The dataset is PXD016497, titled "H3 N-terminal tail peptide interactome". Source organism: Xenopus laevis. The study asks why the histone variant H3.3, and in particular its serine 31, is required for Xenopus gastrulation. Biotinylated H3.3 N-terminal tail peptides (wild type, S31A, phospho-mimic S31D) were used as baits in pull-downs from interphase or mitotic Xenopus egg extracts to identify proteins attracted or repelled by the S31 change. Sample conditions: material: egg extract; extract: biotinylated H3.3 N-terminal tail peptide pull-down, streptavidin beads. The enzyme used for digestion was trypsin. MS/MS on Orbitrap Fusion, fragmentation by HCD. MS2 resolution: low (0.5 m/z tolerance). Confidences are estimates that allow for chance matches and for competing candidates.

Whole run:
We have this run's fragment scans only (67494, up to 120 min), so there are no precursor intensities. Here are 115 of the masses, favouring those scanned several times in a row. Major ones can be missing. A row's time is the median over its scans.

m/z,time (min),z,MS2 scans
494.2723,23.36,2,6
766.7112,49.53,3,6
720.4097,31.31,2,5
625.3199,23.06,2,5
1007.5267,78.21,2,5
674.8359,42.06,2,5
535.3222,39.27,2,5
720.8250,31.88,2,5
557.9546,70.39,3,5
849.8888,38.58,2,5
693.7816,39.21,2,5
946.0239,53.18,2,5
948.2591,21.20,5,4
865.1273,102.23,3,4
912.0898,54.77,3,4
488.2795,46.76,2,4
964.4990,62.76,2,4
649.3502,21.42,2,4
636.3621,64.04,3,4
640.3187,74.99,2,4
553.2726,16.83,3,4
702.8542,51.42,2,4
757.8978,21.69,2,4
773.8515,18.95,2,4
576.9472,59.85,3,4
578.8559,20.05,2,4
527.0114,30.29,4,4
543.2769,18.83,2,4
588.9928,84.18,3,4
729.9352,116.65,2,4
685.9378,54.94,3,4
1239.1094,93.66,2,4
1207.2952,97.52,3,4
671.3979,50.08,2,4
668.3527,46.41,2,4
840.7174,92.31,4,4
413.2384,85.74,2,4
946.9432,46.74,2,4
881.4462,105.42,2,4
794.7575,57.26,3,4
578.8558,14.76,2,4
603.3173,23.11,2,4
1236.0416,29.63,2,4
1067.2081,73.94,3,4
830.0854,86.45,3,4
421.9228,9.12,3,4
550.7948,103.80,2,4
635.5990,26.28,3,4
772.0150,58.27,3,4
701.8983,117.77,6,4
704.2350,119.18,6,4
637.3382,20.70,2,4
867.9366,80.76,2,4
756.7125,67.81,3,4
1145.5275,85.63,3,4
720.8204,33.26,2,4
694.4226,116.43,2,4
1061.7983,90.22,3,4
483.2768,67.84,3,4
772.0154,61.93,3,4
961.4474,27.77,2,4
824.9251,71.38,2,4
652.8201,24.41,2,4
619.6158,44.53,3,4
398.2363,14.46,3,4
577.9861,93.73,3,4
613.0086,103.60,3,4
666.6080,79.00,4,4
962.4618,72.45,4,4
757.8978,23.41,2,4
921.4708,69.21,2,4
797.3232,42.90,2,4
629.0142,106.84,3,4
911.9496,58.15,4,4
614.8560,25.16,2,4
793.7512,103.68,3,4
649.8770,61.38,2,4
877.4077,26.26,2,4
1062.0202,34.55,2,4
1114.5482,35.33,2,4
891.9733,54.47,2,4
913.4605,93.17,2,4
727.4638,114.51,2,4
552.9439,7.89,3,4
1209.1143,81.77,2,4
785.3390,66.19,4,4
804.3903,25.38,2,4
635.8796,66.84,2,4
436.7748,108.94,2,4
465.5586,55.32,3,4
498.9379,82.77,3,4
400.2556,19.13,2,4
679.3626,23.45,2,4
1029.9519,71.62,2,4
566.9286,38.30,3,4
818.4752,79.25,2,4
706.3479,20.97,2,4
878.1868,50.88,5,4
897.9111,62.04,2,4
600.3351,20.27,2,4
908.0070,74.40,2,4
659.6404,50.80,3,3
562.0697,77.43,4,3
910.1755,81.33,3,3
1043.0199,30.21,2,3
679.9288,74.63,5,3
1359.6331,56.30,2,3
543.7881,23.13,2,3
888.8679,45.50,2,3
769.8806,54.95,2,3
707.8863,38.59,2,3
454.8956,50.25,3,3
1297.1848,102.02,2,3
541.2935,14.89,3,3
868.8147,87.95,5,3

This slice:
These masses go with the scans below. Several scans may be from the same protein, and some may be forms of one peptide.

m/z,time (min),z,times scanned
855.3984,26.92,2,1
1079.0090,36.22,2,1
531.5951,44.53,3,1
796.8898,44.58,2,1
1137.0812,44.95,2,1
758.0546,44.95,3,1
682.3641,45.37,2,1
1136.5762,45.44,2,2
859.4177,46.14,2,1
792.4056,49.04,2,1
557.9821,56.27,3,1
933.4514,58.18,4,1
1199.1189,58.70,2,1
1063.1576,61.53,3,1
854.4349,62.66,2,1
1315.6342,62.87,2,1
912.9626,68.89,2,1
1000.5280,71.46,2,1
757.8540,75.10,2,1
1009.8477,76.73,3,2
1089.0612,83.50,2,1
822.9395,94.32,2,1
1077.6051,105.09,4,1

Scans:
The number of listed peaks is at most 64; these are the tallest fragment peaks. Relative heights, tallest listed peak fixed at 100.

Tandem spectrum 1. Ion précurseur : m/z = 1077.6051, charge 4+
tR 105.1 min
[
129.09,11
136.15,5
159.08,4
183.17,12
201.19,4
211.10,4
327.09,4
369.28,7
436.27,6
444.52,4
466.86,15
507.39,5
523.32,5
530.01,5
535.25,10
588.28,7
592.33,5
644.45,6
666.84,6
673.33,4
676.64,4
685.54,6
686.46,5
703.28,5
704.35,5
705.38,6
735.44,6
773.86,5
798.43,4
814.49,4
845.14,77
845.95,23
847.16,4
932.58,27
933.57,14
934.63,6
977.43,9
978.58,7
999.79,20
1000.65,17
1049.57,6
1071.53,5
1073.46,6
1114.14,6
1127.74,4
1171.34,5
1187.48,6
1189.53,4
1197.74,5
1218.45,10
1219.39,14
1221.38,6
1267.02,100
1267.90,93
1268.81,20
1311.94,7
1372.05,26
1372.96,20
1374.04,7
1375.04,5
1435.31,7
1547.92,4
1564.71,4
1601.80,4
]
Fragment assignments: 369.28 = y3 | 932.58 = y8 | 466.86 = y8^2+ | 523.32 = y9^2+ | 999.79 = y18^2+ | 1218.45 = y22^2+ | 1267.02 = y23^2+ | 845.14 = y23^3+ | 1372.05 = y25^2+ | 201.19 = b2 | 977.43 = b9 | 1564.71 = b15 | 1127.74 = y10-NH3 | 183.17 = b2-H2O | 644.45 = b6-H2O | 933.57 = y8 M+1
Peptide candidates:
1. ISLSFNSLDPFGTGQPLPPLQVPQQVAQTTVIPPLKKPPR selected as M+1 - highly likely

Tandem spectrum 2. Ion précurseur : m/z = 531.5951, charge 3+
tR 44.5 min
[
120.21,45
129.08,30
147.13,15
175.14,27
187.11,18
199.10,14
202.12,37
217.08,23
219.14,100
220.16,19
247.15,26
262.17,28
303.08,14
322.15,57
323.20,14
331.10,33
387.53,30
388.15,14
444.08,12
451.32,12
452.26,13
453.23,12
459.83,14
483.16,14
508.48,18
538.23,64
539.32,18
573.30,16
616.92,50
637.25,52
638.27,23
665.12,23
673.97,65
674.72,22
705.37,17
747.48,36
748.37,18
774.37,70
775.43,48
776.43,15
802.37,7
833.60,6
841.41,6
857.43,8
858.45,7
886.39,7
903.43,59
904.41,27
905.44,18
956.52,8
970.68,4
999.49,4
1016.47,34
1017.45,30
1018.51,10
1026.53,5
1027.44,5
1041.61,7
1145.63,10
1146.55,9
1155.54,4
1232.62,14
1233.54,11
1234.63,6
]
Fragment assignments: 175.14 = y1 | 322.15 = y2 | 451.32 = y3 | 538.23 = y4 | 637.25 = y5 | 774.37 = y6 | 387.53 = y6^2+ | 903.43 = y7 | 452.26 = y7^2+ | 1016.47 = y8 | 1145.63 = y9 | 573.30 = y9^2+ | 1232.62 = y10 | 616.92 = y10^2+ | 673.97 = y11^2+ | 747.48 = y12^2+ | 247.15 = b2 | 956.52 = b8 | 886.39 = y7-NH3 | 999.49 = y8-NH3 | 802.37 = b7-NH3 | 219.14 = a2 | 120.21 = immonium F | 539.32 = y4 M+1 | 638.27 = y5 M+1 | 904.41 = y7 M+1 | 1146.55 = y9 M+1 | 1233.54 = y10 M+1
Peptide candidates:
1. VFNSELEHVSEFR - almost certain

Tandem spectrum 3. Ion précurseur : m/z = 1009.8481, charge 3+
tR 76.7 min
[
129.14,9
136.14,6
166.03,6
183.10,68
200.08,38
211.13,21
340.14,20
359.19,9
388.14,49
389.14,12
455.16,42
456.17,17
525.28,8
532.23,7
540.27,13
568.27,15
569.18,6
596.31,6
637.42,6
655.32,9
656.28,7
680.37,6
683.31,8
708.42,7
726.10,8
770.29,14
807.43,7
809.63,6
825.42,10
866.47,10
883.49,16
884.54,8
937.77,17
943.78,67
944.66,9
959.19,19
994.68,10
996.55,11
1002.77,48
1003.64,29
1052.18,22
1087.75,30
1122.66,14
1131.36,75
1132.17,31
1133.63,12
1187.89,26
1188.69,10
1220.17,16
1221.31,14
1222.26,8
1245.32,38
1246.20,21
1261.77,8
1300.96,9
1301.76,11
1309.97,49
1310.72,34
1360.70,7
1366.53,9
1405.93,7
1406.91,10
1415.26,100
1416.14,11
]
Fragment assignments: 388.14 = y4 | 525.28 = y5 | 596.31 = y6 | 683.31 = y7 | 770.29 = y8 | 883.49 = y9 | 996.55 = y10 | 1133.63 = y11 | 1261.77 = y12 | 1360.70 = y13 | 959.19 = y17^2+ | 1002.77 = y18^2+ | 1052.18 = y19^2+ | 1087.75 = y20^2+ | 1131.36 = y21^2+ | 1187.89 = y22^2+ | 1245.32 = y23^2+ | 1309.97 = y24^2+ | 1366.53 = y25^2+ | 943.78 = y26^3+ | 200.08 = b2 | 129.14 = y1-H2O | 1405.93 = y26-H2O^2+ | 183.10 = b2-NH3 | 637.42 = b6-NH3 | 825.42 = b15-H2O^2+ | 389.14 = y4 M+1 | 884.54 = y9 M+1
Peptide candidates:
1. AQPIEDISAVSWNQQVQHILSSAHPSGK - almost certain

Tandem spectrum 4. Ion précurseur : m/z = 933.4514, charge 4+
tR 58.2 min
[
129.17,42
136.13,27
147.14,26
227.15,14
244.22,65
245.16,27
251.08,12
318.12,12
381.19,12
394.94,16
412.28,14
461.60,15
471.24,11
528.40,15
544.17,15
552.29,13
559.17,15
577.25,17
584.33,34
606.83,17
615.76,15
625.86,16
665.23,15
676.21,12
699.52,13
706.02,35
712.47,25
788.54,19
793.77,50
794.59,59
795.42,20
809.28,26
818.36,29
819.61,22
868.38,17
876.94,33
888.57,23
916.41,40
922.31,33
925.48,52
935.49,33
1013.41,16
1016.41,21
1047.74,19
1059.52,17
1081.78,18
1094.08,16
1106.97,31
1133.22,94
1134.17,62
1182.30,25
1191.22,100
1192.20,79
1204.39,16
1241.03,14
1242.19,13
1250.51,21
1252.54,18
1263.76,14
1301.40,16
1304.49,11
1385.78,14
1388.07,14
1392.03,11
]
Fragment assignments: 244.22 = y4^2+ | 584.33 = y5 | 712.47 = y6 | 1013.41 = y17^2+ | 676.21 = y17^3+ | 1191.22 = y20^2+ | 794.59 = y20^3+ | 1241.03 = y21^2+ | 559.17 = b5 | 809.28 = b7 | 922.31 = b8 | 461.60 = b8^2+ | 1250.51 = b11 | 625.86 = b11^2+ | 788.54 = b14^2+ or y20-H2O^3+ | 1304.49 = y11 or b23-H2O^2+ | 136.13 = immonium Y
Peptide candidates:
1. KADEDSYLVDNVPEEDKDESFISQTYKPQAIR selected as M+1 - highly likely

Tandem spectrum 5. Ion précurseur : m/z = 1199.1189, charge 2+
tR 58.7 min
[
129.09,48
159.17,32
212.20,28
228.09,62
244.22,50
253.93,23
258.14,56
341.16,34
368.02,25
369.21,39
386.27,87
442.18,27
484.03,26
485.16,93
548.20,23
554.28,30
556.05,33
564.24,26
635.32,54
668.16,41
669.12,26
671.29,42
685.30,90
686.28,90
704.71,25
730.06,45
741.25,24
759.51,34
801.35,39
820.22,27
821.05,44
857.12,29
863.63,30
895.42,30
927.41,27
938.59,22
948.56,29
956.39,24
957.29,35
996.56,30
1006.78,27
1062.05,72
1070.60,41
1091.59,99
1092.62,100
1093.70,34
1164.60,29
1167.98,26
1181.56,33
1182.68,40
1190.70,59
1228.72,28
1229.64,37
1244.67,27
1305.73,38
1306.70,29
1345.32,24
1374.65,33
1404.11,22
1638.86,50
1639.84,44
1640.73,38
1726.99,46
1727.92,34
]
Fragment assignments: 564.24 = y6 | 635.32 = y7 | 895.42 = y9 | 1091.59 = y11 | 1228.72 = y12 | 1639.84 = y16 | 820.22 = y16^2+ | 1726.99 = y17 | 957.29 = y18^2+ | 1006.78 = y19^2+ | 1070.60 = y20^2+ | 258.14 = b3 | 386.27 = b4 | 485.16 = b5 | 671.29 = b6 | 996.56 = b19^2+ | 129.09 = y1-H2O | 369.21 = b4-NH3 | 741.25 = b7-NH3 | 159.17 = immonium W | 1640.73 = y16 M+1 | 1727.92 = y17 M+1
Peptide candidates:
1. SAVQVWSPAN(deam)QHPVFLATGTSAK - less likely
2. SAVQVWSPANQ(deam)HPVFLATGTSAK - less likely

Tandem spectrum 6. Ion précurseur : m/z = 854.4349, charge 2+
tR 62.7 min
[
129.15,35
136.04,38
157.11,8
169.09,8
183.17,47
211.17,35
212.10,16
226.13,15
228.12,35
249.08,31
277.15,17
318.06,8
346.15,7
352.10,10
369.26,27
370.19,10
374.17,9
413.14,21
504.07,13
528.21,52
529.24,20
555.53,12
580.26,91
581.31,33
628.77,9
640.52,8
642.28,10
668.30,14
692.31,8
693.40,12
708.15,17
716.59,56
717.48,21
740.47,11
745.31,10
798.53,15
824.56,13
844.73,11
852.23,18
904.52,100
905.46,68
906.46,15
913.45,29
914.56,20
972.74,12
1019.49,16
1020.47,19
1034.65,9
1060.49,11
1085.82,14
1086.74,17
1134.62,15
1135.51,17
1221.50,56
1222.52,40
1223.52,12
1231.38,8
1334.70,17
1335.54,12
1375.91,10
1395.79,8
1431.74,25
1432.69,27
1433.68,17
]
Fragment assignments: 369.26 = y3 | 580.26 = y5 | 693.40 = y6 | 904.52 = y8 | 1019.49 = y9 | 1134.62 = y10 | 1221.50 = y11 | 1334.70 = y12 | 1431.74 = y13 | 716.59 = y13^2+ | 277.15 = b2 | 374.17 = b3 | 157.11 = y1-H2O | 249.08 = a2 | 346.15 = a3 | 136.04 = immonium Y | 370.19 = y3 M+1 | 581.31 = y5 M+1 | 905.46 = y8 M+1 | 1222.52 = y11 M+1 | 1335.54 = y12 M+1 | 1432.69 = y13 M+1
Peptide candidates:
1. IYPLSDDPNIPNPPR - almost certain

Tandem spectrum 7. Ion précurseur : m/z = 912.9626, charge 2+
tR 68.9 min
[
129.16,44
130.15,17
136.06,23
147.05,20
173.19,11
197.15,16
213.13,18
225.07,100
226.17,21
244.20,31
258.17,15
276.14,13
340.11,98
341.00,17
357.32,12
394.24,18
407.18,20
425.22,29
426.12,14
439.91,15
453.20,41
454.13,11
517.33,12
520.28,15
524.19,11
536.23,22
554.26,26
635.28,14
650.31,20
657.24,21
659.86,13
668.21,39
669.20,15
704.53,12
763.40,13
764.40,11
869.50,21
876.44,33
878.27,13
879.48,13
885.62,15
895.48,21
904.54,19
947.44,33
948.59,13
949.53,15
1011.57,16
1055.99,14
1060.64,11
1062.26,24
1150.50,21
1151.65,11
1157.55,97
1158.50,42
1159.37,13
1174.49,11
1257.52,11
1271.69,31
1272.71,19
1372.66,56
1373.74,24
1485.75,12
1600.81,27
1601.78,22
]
Fragment assignments: 147.05 = y1 | 276.14 = y2 | 407.18 = y3 | 520.28 = y4 | 635.28 = y5 | 763.40 = y6 | 876.44 = y7 | 947.44 = y8 | 1060.64 = y9 | 1157.55 = y10 | 1271.69 = y11 | 1372.66 = y12 | 1485.75 = y13 | 1600.81 = y14 | 869.50 = y15^2+ | 225.07 = b2 | 340.11 = b3 | 453.20 = b4 | 554.26 = b5 | 668.21 = b6 | 878.27 = b8 | 439.91 = b8^2+ | 949.53 = b9 | 129.16 = y1-H2O | 258.17 = y2-H2O | 536.23 = b5-H2O | 650.31 = b6-H2O | 197.15 = a2 | 425.22 = a4 | 454.13 = b4 M+1 | 669.20 = b6 M+1 | 948.59 = y8 M+1 | 1158.50 = y10 M+1 | 1272.71 = y11 M+1 | 1373.74 = y12 M+1 | 1601.78 = y14 M+1
Peptide candidates:
1. SHDITNPLALQDLMEK - almost certain

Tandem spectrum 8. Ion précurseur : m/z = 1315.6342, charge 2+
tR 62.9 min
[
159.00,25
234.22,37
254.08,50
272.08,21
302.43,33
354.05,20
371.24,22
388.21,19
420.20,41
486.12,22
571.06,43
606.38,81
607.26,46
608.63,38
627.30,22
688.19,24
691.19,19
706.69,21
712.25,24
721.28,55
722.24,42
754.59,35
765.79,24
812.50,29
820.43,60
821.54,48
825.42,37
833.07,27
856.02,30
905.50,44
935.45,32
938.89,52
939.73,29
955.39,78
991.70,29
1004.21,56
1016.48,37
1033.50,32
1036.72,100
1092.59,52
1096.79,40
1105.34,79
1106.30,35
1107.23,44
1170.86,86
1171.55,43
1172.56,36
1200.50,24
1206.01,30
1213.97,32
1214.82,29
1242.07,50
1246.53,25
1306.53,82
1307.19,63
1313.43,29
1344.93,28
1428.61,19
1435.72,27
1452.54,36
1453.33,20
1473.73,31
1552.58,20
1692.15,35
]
Fragment assignments: 234.22 = y2 | 420.20 = y3 | 606.38 = y4 | 721.28 = y5 | 820.43 = y6 | 1170.86 = y19^2+ | 688.19 = b7 | 825.42 = b8 | 856.02 = b15^2+ | 905.50 = b16^2+ | 1242.07 = b21^2+ | 272.08 = b3-H2O | 1435.72 = b13-NH3 | 159.00 = immonium W
Peptide candidates:
1. MASPTTVHLQEKEEEVVDWWSK selected as M+1 - almost certain

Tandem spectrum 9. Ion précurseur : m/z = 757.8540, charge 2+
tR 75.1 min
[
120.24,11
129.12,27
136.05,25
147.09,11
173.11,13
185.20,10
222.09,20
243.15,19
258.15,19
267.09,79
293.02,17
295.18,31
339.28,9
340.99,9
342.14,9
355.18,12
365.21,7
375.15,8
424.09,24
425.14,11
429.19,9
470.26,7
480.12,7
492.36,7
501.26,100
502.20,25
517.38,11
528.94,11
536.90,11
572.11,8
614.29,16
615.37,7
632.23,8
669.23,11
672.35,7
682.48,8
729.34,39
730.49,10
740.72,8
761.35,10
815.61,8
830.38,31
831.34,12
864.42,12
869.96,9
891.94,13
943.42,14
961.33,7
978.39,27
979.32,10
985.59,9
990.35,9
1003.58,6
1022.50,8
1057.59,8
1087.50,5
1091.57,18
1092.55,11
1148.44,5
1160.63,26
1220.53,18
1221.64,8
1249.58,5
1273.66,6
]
Fragment assignments: 147.09 = y1 | 501.26 = y4 | 614.29 = y5 | 761.35 = y6 | 864.42 = y7 | 978.39 = y8 | 1091.57 = y9 | 1220.53 = y10 | 295.18 = b2 | 424.09 = b3 | 129.12 = y1-H2O | 258.15 = y2-H2O | 961.33 = y8-NH3 | 267.09 = a2 | 136.05 = immonium Y | 502.20 = y4 M+1 | 615.37 = y5 M+1 | 979.32 = y8 M+1 | 1092.55 = y9 M+1
Peptide candidates:
1. MYELNCFLPQEK - almost certain

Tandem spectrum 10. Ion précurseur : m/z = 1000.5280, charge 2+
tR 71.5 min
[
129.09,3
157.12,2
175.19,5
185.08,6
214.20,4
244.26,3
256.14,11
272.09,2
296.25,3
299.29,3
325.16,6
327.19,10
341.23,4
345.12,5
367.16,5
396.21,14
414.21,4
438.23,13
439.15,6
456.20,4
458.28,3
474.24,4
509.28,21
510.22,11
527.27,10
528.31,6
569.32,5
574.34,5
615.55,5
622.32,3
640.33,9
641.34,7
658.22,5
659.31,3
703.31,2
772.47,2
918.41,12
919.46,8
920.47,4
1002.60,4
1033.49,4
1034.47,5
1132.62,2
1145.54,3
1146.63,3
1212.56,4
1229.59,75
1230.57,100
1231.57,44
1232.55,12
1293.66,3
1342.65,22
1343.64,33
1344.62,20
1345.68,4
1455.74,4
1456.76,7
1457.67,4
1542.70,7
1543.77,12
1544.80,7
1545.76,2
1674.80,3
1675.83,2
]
Fragment assignments: 175.19 = y1 | 574.34 = y5 | 703.31 = y6 | 918.41 = y8 | 1033.49 = y9 | 1132.62 = y10 | 1229.59 = y11 | 1342.65 = y12 | 1455.74 = y13 | 1542.70 = y14 | 185.08 = b2 | 256.14 = b3 | 327.19 = b4 | 458.28 = b5 | 658.22 = b7 | 456.20 = y4-NH3 | 1212.56 = y11-NH3 | 527.27 = b6-H2O | 640.33 = b7-H2O | 299.29 = a4 | 919.46 = y8 M+1
Peptide candidates:
1. LAAAMSILPVDSQETAVQR - almost certain

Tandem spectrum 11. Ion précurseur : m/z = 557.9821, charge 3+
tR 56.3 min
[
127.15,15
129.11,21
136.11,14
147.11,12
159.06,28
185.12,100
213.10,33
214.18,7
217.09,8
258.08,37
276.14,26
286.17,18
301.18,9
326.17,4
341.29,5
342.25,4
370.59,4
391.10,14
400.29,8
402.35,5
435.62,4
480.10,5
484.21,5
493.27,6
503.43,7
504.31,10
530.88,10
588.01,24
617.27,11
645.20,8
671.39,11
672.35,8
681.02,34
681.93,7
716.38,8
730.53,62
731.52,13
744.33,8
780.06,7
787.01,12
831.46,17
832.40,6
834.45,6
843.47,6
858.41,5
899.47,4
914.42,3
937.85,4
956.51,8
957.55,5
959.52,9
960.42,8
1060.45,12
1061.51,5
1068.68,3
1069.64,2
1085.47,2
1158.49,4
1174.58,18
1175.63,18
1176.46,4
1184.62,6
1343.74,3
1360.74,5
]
Fragment assignments: 147.11 = y1 | 276.14 = y2 | 391.10 = y3 | 504.31 = y4 | 617.27 = y5 | 716.38 = y6 | 831.46 = y7 | 959.52 = y8 | 1060.45 = y9 | 530.88 = y9^2+ | 1174.58 = y10 | 588.01 = y10^2+ | 1360.74 = y11 | 681.02 = y11^2+ | 730.53 = y12^2+ | 787.01 = y13^2+ | 213.10 = b2 | 956.51 = b8 | 129.11 = y1-H2O | 258.08 = y2-H2O | 1343.74 = y11-NH3 | 185.12 = a2 | 159.06 = immonium W | 832.40 = y7 M+1 | 957.55 = b8 M+1 | 1061.51 = y9 M+1
Peptide candidates:
1. VIVWNTKDVILDEK - almost certain

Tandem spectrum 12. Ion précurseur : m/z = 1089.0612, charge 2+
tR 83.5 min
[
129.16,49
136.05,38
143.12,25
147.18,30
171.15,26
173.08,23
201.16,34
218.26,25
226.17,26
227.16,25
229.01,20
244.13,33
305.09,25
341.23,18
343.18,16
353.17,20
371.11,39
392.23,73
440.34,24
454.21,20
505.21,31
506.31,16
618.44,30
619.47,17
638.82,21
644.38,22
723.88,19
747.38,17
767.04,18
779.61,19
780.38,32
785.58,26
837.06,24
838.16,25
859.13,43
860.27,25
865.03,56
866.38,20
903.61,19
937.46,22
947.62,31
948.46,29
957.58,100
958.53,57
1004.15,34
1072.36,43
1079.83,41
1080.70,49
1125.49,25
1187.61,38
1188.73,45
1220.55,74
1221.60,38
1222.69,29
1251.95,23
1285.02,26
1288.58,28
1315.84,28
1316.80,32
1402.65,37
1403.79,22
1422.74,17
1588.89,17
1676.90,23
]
Fragment assignments: 147.18 = y1 | 218.26 = y2 | 305.09 = y3 | 392.23 = y4 | 505.21 = y5 | 618.44 = y6 | 957.58 = y9 | 1072.36 = y10 | 1187.61 = y11 | 1315.84 = y12 | 1402.65 = y13 | 1588.89 = y14 | 947.62 = y17^2+ | 1004.15 = y18^2+ | 171.15 = b2 | 371.11 = b4 | 1220.55 = b11 | 723.88 = b13^2+ | 780.38 = b14^2+ | 837.06 = b15^2+ | 129.16 = y1-H2O | 353.17 = b4-H2O | 143.12 = a2 | 343.18 = a4 | 747.38 = a7 | 1079.83 = prec-H2O^2+ | 958.53 = y9 M+1 | 1221.60 = b11 M+1 | 1403.79 = y13 M+1
Peptide candidates:
1. GILSMSWSKDDPELLLSSAK - almost certain

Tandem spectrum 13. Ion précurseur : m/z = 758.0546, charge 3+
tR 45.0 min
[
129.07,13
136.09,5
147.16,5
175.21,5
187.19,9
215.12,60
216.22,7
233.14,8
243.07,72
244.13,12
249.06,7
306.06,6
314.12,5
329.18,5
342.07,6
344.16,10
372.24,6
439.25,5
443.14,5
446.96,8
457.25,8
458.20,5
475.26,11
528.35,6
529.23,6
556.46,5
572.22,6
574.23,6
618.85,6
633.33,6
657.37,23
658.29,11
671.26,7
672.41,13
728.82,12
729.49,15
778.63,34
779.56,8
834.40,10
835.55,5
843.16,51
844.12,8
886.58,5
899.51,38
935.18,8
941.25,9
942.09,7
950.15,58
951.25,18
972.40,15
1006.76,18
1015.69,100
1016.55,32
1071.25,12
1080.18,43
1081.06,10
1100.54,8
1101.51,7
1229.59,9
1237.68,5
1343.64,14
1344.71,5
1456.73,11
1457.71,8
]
Fragment assignments: 147.16 = y1 | 372.24 = y4 | 528.35 = y5 | 657.37 = y6 | 329.18 = y6^2+ | 972.40 = y9 | 1100.54 = y10 | 1229.59 = y11 | 1343.64 = y12 | 672.41 = y12^2+ | 1456.73 = y13 | 728.82 = y13^2+ | 778.63 = y14^2+ | 843.16 = y15^2+ | 899.51 = y16^2+ | 950.15 = y17^2+ | 1015.69 = y18^2+ | 1080.18 = y19^2+ | 243.07 = b2 | 475.26 = b4 | 129.07 = y1-H2O | 1071.25 = y19-H2O^2+ | 457.25 = b4-H2O | 215.12 = a2 | 834.40 = y15-NH3^2+ or y15-H2O^2+ | 658.29 = y6 M+1 | 1101.51 = y10 M+1 | 1344.71 = y12 M+1 | 1457.71 = y13 M+1
Peptide candidates:
1. IEMTLEVLNEKEADERPAGK - almost certain

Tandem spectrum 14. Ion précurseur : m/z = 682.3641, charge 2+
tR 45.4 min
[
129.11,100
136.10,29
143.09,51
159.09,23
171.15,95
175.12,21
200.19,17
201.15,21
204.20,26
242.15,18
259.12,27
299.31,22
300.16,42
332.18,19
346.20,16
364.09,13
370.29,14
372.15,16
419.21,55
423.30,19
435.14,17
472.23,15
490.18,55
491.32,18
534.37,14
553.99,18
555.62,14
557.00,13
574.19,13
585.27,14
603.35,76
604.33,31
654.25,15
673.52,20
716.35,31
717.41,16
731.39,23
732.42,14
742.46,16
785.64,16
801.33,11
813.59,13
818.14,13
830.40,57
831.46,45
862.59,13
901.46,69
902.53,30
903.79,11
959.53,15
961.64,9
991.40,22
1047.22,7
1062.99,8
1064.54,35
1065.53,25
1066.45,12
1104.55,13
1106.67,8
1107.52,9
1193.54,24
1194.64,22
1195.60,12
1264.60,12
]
Fragment assignments: 204.20 = y2 | 332.18 = y3 | 419.21 = y4 | 490.18 = y5 | 603.35 = y6 | 716.35 = y7 | 830.40 = y8 | 901.46 = y9 | 1064.54 = y10 | 1193.54 = y11 | 1264.60 = y12 | 171.15 = b2 | 300.16 = b3 | 534.37 = b5 | 129.11 = y1-H2O | 472.23 = y5-H2O | 585.27 = y6-H2O | 143.09 = a2 | 435.14 = a4 | 673.52 = prec-H2O^2+ | 136.10 = immonium Y | 491.32 = y5 M+1 | 604.33 = y6 M+1 | 717.41 = y7 M+1 | 902.53 = y9 M+1 | 1065.53 = y10 M+1 | 1194.64 = y11 M+1
Peptide candidates:
1. VAEYANLLASQGK - almost certain

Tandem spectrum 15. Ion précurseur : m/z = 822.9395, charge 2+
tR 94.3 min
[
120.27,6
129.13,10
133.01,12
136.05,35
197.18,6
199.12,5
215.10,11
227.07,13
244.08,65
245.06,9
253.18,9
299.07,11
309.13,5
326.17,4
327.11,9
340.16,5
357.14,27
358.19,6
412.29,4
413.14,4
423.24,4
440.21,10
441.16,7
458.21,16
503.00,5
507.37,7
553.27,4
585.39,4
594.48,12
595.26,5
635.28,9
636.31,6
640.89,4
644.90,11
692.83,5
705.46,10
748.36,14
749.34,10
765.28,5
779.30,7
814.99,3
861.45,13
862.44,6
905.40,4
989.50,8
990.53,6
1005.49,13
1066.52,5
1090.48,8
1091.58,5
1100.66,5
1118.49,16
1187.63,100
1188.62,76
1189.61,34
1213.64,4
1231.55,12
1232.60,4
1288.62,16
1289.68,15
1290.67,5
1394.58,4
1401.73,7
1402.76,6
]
Fragment assignments: 507.37 = y4 | 635.28 = y5 | 748.36 = y6 | 861.45 = y7 | 989.50 = y8 | 1090.48 = y9 | 1187.63 = y10 | 594.48 = y10^2+ | 1288.62 = y11 | 644.90 = y11^2+ | 1401.73 = y12 | 244.08 = b2 | 357.14 = b3 | 458.21 = b4 | 585.39 = y10-H2O^2+ | 227.07 = b2-NH3 | 340.16 = b3-NH3 | 440.21 = b4-H2O | 358.19 = b3 M+1 | 862.44 = y7 M+1 | 990.53 = y8 M+1 | 1091.58 = y9 M+1 | 1188.62 = y10 M+1 | 1289.68 = y11 M+1 | 1402.76 = y12 M+1
Peptide candidates:
1. DQLTPTQILQNFAR - almost certain

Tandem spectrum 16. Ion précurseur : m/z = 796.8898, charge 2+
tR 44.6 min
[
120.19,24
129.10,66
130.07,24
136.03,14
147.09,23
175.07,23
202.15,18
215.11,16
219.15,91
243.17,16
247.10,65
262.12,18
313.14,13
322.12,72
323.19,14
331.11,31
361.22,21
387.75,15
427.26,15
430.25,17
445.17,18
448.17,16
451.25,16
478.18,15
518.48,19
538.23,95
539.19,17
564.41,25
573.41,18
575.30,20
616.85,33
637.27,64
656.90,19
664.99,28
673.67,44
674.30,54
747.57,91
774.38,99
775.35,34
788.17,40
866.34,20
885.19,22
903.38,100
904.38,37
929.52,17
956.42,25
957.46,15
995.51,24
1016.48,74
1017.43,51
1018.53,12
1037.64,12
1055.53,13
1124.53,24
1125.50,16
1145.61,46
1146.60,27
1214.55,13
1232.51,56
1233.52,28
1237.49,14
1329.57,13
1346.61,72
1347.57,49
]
The same neutral mass as scan 2, in a different charge state and at about the same time. Recurring here: that scan's y7, y8, y9, y9^2+, y10, y10^2+, y11^2+ and y12^2+.
Fragment assignments: 175.07 = y1 | 322.12 = y2 | 451.25 = y3 | 538.23 = y4 | 637.27 = y5 | 774.38 = y6 | 387.75 = y6^2+ | 903.38 = y7 | 1016.48 = y8 | 1145.61 = y9 | 573.41 = y9^2+ | 1232.51 = y10 | 616.85 = y10^2+ | 1346.61 = y11 | 674.30 = y11^2+ | 747.57 = y12^2+ | 247.10 = b2 | 361.22 = b3 | 448.17 = b4 | 956.42 = b8 | 1055.53 = b9 | 564.41 = y9-H2O^2+ | 1214.55 = y10-H2O | 1329.57 = y11-NH3 | 430.25 = b4-H2O | 1124.53 = b10-H2O | 219.15 = a2 | 788.17 = prec-H2O^2+ | 120.19 = immonium F | 539.19 = y4 M+1 | 775.35 = y6 M+1 | 904.38 = y7 M+1 | 957.46 = b8 M+1 | 1017.43 = y8 M+1 | 1146.60 = y9 M+1 | 1233.52 = y10 M+1 | 1347.57 = y11 M+1
Peptide candidates:
1. VFNSELEHVSEFR - almost certain

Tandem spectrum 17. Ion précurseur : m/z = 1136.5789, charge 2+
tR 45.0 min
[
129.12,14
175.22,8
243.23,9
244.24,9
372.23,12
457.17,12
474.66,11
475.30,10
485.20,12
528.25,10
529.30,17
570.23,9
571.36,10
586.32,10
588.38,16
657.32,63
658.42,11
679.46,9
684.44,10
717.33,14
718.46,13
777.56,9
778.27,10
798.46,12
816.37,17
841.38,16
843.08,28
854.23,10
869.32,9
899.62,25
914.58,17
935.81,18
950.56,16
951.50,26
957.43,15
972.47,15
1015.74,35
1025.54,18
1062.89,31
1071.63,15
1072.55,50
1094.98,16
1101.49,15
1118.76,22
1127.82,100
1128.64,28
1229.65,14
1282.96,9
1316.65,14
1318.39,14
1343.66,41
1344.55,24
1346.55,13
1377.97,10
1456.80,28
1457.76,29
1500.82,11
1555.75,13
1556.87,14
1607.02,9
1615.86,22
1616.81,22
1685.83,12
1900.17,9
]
Same neutral mass as scan 13, at another charge and at about the same time. Shared peaks include that scan's y6, y9, y11, y12, y13, y15^2+, y16^2+ and y18^2+.
Fragment assignments: 372.23 = y4 | 528.25 = y5 | 657.32 = y6 | 972.47 = y9 | 1229.65 = y11 | 1343.66 = y12 | 1456.80 = y13 | 1555.75 = y14 | 843.08 = y15^2+ | 899.62 = y16^2+ | 1015.74 = y18^2+ | 243.23 = b2 | 475.30 = b4 | 588.38 = b5 | 717.33 = b6 | 816.37 = b7 | 1500.82 = b13 | 1615.86 = b14 | 129.12 = y1-H2O | 457.17 = b4-H2O | 570.23 = b5-H2O | 798.46 = b7-H2O | 1025.54 = b9-H2O | 1127.82 = prec-H2O^2+ | 658.42 = y6 M+1 | 1344.55 = y12 M+1 | 1457.76 = y13 M+1 | 1556.87 = y14 M+1 | 1616.81 = b14 M+1
Peptide candidates:
1. IEMTLEVLNEKEADERPAGK - almost certain

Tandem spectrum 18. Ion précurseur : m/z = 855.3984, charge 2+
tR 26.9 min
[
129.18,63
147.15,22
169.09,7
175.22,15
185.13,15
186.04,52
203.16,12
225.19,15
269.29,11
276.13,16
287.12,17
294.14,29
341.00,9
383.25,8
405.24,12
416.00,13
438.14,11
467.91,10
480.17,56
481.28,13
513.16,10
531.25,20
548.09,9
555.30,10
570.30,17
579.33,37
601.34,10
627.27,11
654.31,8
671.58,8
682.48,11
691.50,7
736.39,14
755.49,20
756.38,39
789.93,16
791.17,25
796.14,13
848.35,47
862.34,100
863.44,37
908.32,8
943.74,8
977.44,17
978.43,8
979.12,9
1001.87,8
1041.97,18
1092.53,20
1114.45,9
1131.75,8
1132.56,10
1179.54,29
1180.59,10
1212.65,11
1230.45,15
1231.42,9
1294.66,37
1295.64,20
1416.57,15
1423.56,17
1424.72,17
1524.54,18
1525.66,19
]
Fragment assignments: 147.15 = y1 | 294.14 = y2 | 480.17 = y4 | 579.33 = y5 | 862.34 = y8 | 977.44 = y9 | 1092.53 = y10 | 1179.54 = y11 | 1294.66 = y12 | 1423.56 = y13 | 1524.54 = y14 | 186.04 = b2 | 287.12 = b3 | 531.25 = b5 | 848.35 = b8 | 1230.45 = b12 | 1416.57 = b14 | 129.18 = y1-H2O | 276.13 = y2-H2O | 405.24 = y3-H2O | 169.09 = b2-NH3 | 513.16 = b5-H2O | 601.34 = b6-NH3 | 1114.45 = b11-NH3 | 481.28 = y4 M+1 | 863.44 = y8 M+1 | 978.43 = y9 M+1 | 1180.59 = y11 M+1 | 1231.42 = b12 M+1 | 1295.64 = y12 M+1 | 1424.72 = y13 M+1 | 1525.66 = y14 M+1
Peptide candidates:
1. GKTEDSDDPSVVGEFK - almost certain

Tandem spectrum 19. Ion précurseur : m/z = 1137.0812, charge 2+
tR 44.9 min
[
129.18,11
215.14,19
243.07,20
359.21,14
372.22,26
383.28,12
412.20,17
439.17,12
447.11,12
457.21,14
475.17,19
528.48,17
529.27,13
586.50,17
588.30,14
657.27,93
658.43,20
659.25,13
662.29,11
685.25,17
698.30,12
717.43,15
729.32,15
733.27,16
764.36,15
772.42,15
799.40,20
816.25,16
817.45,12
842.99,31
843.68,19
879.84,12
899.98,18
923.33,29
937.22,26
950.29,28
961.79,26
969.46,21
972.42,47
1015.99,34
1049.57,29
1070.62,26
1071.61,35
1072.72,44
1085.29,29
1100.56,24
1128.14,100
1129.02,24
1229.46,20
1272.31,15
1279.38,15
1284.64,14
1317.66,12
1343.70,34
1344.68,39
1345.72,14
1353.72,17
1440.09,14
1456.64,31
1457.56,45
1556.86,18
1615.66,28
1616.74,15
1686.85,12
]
Fragment assignments: 372.22 = y4 | 528.48 = y5 | 657.27 = y6 | 772.42 = y7 | 972.42 = y9 | 1100.56 = y10 | 1229.46 = y11 | 1343.70 = y12 | 1456.64 = y13 | 842.99 = y15^2+ | 1015.99 = y18^2+ | 243.07 = b2 | 475.17 = b4 | 588.30 = b5 | 717.43 = b6 | 816.25 = b7 | 1615.66 = b14 | 457.21 = b4-H2O | 215.14 = a2 | 447.11 = a4 | 658.43 = y6 M+1 | 1616.74 = b14 M+1
Peptide candidates:
1. IEMTLEVLNEKEADERPAGK selected as M+1 - highly likely
2. IEMTLEVLN(deam)EKEADERPAGK - less likely

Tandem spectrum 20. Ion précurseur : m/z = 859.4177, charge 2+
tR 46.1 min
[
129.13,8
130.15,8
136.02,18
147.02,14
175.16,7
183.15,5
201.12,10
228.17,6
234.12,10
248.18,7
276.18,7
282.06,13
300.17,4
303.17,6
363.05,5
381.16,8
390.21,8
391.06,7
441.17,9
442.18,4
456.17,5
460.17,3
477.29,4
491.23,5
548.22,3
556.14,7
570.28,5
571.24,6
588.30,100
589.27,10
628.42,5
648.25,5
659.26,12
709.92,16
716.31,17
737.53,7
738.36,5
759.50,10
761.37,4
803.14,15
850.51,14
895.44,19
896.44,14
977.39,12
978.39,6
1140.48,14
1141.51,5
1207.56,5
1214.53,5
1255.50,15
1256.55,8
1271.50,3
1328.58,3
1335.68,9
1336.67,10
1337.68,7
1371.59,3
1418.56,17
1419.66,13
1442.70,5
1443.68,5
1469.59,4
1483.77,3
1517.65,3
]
Fragment assignments: 147.02 = y1 | 276.18 = y2 | 648.25 = y5 | 761.37 = y6 | 977.39 = y8 | 1140.48 = y9 | 1255.50 = y10 | 628.42 = y10^2+ | 1418.56 = y11 | 709.92 = y11^2+ | 1517.65 = y12 | 759.50 = y12^2+ | 803.14 = y13^2+ | 201.12 = b2 | 300.17 = b3 | 1442.70 = b12 | 129.13 = y1-H2O | 183.15 = b2-H2O | 282.06 = b3-H2O | 850.51 = prec-H2O^2+ | 136.02 = immonium Y | 978.39 = y8 M+1 | 1141.51 = y9 M+1 | 1256.55 = y10 M+1 | 1419.66 = y11 M+1 | 1443.68 = b12 M+1
Peptide candidates:
1. ISVYDYDTLTRDEK - almost certain

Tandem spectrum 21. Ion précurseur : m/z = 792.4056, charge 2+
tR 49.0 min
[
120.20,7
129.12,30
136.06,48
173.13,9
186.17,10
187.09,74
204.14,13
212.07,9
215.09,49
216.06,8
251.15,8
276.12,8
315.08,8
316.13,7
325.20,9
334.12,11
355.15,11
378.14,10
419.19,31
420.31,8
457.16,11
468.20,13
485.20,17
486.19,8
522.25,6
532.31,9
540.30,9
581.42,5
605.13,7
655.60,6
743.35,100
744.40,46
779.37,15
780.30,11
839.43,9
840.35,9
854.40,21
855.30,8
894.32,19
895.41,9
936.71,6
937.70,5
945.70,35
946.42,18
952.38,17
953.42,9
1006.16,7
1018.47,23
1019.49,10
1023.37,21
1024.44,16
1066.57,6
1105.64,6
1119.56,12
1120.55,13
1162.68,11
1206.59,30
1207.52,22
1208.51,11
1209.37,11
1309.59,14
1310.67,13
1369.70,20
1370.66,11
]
Fragment assignments: 204.14 = y2 | 419.19 = y4 | 532.31 = y5 | 743.35 = y7 | 1018.47 = y9 | 1119.56 = y10 | 1206.59 = y11 | 1369.70 = y12 | 215.09 = b2 | 378.14 = b3 | 129.12 = y1-H2O | 186.17 = y2-H2O | 315.08 = y3-NH3 | 854.40 = y8-NH3 | 187.09 = a2 | 120.20 = immonium F | 136.06 = immonium Y | 420.31 = y4 M+1 | 744.40 = y7 M+1 | 855.30 = y8-NH3 M+1 | 1019.49 = y9 M+1 | 1207.52 = y11 M+1 | 1370.66 = y12 M+1
Peptide candidates:
1. TLYSTFQPNISQGK - almost certain

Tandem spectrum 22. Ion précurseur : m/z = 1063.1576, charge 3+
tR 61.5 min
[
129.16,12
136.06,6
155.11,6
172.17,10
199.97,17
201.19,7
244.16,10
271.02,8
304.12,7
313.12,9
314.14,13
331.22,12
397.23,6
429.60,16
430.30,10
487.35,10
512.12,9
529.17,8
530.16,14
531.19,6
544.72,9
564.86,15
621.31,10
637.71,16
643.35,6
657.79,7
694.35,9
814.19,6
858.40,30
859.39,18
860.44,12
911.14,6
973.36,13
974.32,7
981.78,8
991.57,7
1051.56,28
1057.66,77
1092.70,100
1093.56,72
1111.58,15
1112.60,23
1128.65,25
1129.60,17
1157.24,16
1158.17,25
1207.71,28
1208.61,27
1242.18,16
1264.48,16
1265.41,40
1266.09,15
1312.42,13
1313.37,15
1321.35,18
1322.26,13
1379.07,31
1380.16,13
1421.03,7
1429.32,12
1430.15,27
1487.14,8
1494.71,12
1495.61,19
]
Fragment assignments: 304.12 = y2 | 858.40 = y7 | 429.60 = y7^2+ | 973.36 = y8 | 487.35 = y8^2+ | 544.72 = y9^2+ | 637.71 = y10^2+ | 694.35 = y11^2+ | 1092.70 = y18^2+ | 1157.24 = y19^2+ | 1207.71 = y20^2+ | 1321.35 = y22^2+ | 1379.07 = y23^2+ | 1429.32 = y24^2+ | 1494.71 = y25^2+ | 199.97 = b2 | 991.57 = y16-H2O^2+ | 313.12 = b3-H2O | 314.14 = b3-NH3 | 529.17 = b5-H2O | 530.16 = b5-NH3 | 1264.48 = y21^2+ or b22^2+ | 531.19 = b5-NH3 M+1 | 859.39 = y7 M+1 | 974.32 = y8 M+1
Peptide candidates:
1. QAMTDLNTEPSQNEQIIWDDPTAREER - almost certain

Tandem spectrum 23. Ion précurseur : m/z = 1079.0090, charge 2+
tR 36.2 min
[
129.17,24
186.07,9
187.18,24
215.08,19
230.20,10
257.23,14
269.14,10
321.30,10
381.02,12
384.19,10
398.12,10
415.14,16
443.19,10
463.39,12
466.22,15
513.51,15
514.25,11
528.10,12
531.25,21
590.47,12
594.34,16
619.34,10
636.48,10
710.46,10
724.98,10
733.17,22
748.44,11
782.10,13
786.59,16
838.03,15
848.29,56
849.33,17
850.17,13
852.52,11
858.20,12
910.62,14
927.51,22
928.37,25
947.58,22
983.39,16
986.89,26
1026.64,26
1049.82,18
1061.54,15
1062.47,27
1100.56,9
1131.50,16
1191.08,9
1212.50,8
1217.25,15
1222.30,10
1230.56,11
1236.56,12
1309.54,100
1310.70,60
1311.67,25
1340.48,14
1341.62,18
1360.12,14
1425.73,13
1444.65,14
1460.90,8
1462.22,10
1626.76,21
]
Compared with scan 18, this peptide measures about 447.22 Da heavier. Recurring here: that scan's b2, b5, b8 and b12. Moved by the same mass: that scan's y1 to 594.34 (y5 here), y4 to 927.51 (y8 here), y5 to 1026.64 (y9 here), y8 to 1309.54 (y12 here), y11 to 1626.76 (y15 here).
Fragment assignments: 466.22 = y4 | 594.34 = y5 | 927.51 = y8 | 1026.64 = y9 | 1309.54 = y12 | 1626.76 = y15 | 186.07 = b2 | 531.25 = b5 | 733.17 = b7 | 848.29 = b8 | 1131.50 = b11 | 1230.56 = b12 | 852.52 = y7-H2O | 269.14 = b3-H2O | 398.12 = b4-H2O | 514.25 = b5-NH3 | 928.37 = b9-NH3 | 1212.50 = b12-H2O or y11 | 849.33 = b8 M+1 | 1310.70 = y12 M+1
Peptide candidates:
1. GKTEDSDDPSVVGEFKGSFR - highly likely

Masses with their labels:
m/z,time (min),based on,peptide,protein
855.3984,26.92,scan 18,GKTEDSDDPSVVGEFK,myof.L
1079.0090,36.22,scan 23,GKTEDSDDPSVVGEFKGSFR,myof.L
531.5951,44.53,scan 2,VFNSELEHVSEFR,myof.L
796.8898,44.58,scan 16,VFNSELEHVSEFR,myof.L
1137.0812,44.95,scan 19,IEMTLEVLNEKEADERPAGK selected as M+1,myof.L
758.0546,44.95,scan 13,IEMTLEVLNEKEADERPAGK,myof.L
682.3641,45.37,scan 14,VAEYANLLASQGK,Protein transport protein Sec31A (A0A974CBZ2)
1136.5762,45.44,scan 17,IEMTLEVLNEKEADERPAGK,myof.L
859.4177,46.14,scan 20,ISVYDYDTLTRDEK,myof.L
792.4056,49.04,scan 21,TLYSTFQPNISQGK,myof.L
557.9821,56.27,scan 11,VIVWNTKDVILDEK,myof.L
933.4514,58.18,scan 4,KADEDSYLVDNVPEEDKDESFISQTYKPQAIR selected as M+1,topbp1-A
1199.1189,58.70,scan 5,SAVQVWSPAN(deam)QHPVFLATGTSAK (only a guess),"Protein transport protein Sec31A (A0A974CBZ2), if the peptide is right"
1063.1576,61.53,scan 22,QAMTDLNTEPSQNEQIIWDDPTAREER,topbp1-A (or a close relative)
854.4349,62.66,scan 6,IYPLSDDPNIPNPPR,myof.L
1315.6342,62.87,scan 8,MASPTTVHLQEKEEEVVDWWSK selected as M+1,myof.L
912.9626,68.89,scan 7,SHDITNPLALQDLMEK,Protein transport protein Sec31A (A0A974CBZ2)
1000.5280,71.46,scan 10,LAAAMSILPVDSQETAVQR,Protein transport protein Sec31A (A0A974CBZ2)
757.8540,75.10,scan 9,MYELNCFLPQEK,myof.L
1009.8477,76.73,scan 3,AQPIEDISAVSWNQQVQHILSSAHPSGK,Protein transport protein Sec31A (A0A974CBZ2)
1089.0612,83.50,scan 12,GILSMSWSKDDPELLLSSAK,Protein transport protein Sec31A (A0A974CBZ2)
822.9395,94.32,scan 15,DQLTPTQILQNFAR,myof.L
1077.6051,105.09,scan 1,ISLSFNSLDPFGTGQPLPPLQVPQQVAQTTVIPPLKKPPR selected as M+1,Protein transport protein Sec31A (A0A974CBZ2)

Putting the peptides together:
- Scans 1, 3, 7, 10, 12 and 14: 6 peptides of Protein transport protein Sec31A (XELAEV_18037117mg, A0A974CBZ2). These scans cover residues 164-191, 261-280, 348-387, 707-722 and 749-780 of its 1213 residues. Scan 5 may belong here too.
- Scans 2, 6, 8, 9, 11, 13, 15, 16, 17, 18, 19, 20, 21 and 23: 11 peptides of Myoferlin isoform X1 (myof.L, A0A8J0T9Y7). These scans cover residues 1465-1486, 1510-1522, 1536-1570, 1635-1646, 1650-1663, 1699-1712, 1776-1789, 1822-1835 and 1991-2010 of its 2086 residues.
- Scans 4 and 22: 2 peptides of DNA topoisomerase 2-binding protein 1-A (topbp1-A, Q800K6). These scans cover residues 718-749 and 1121-1147 of its 1513 residues. 1 of the peptides could also come from a close relative.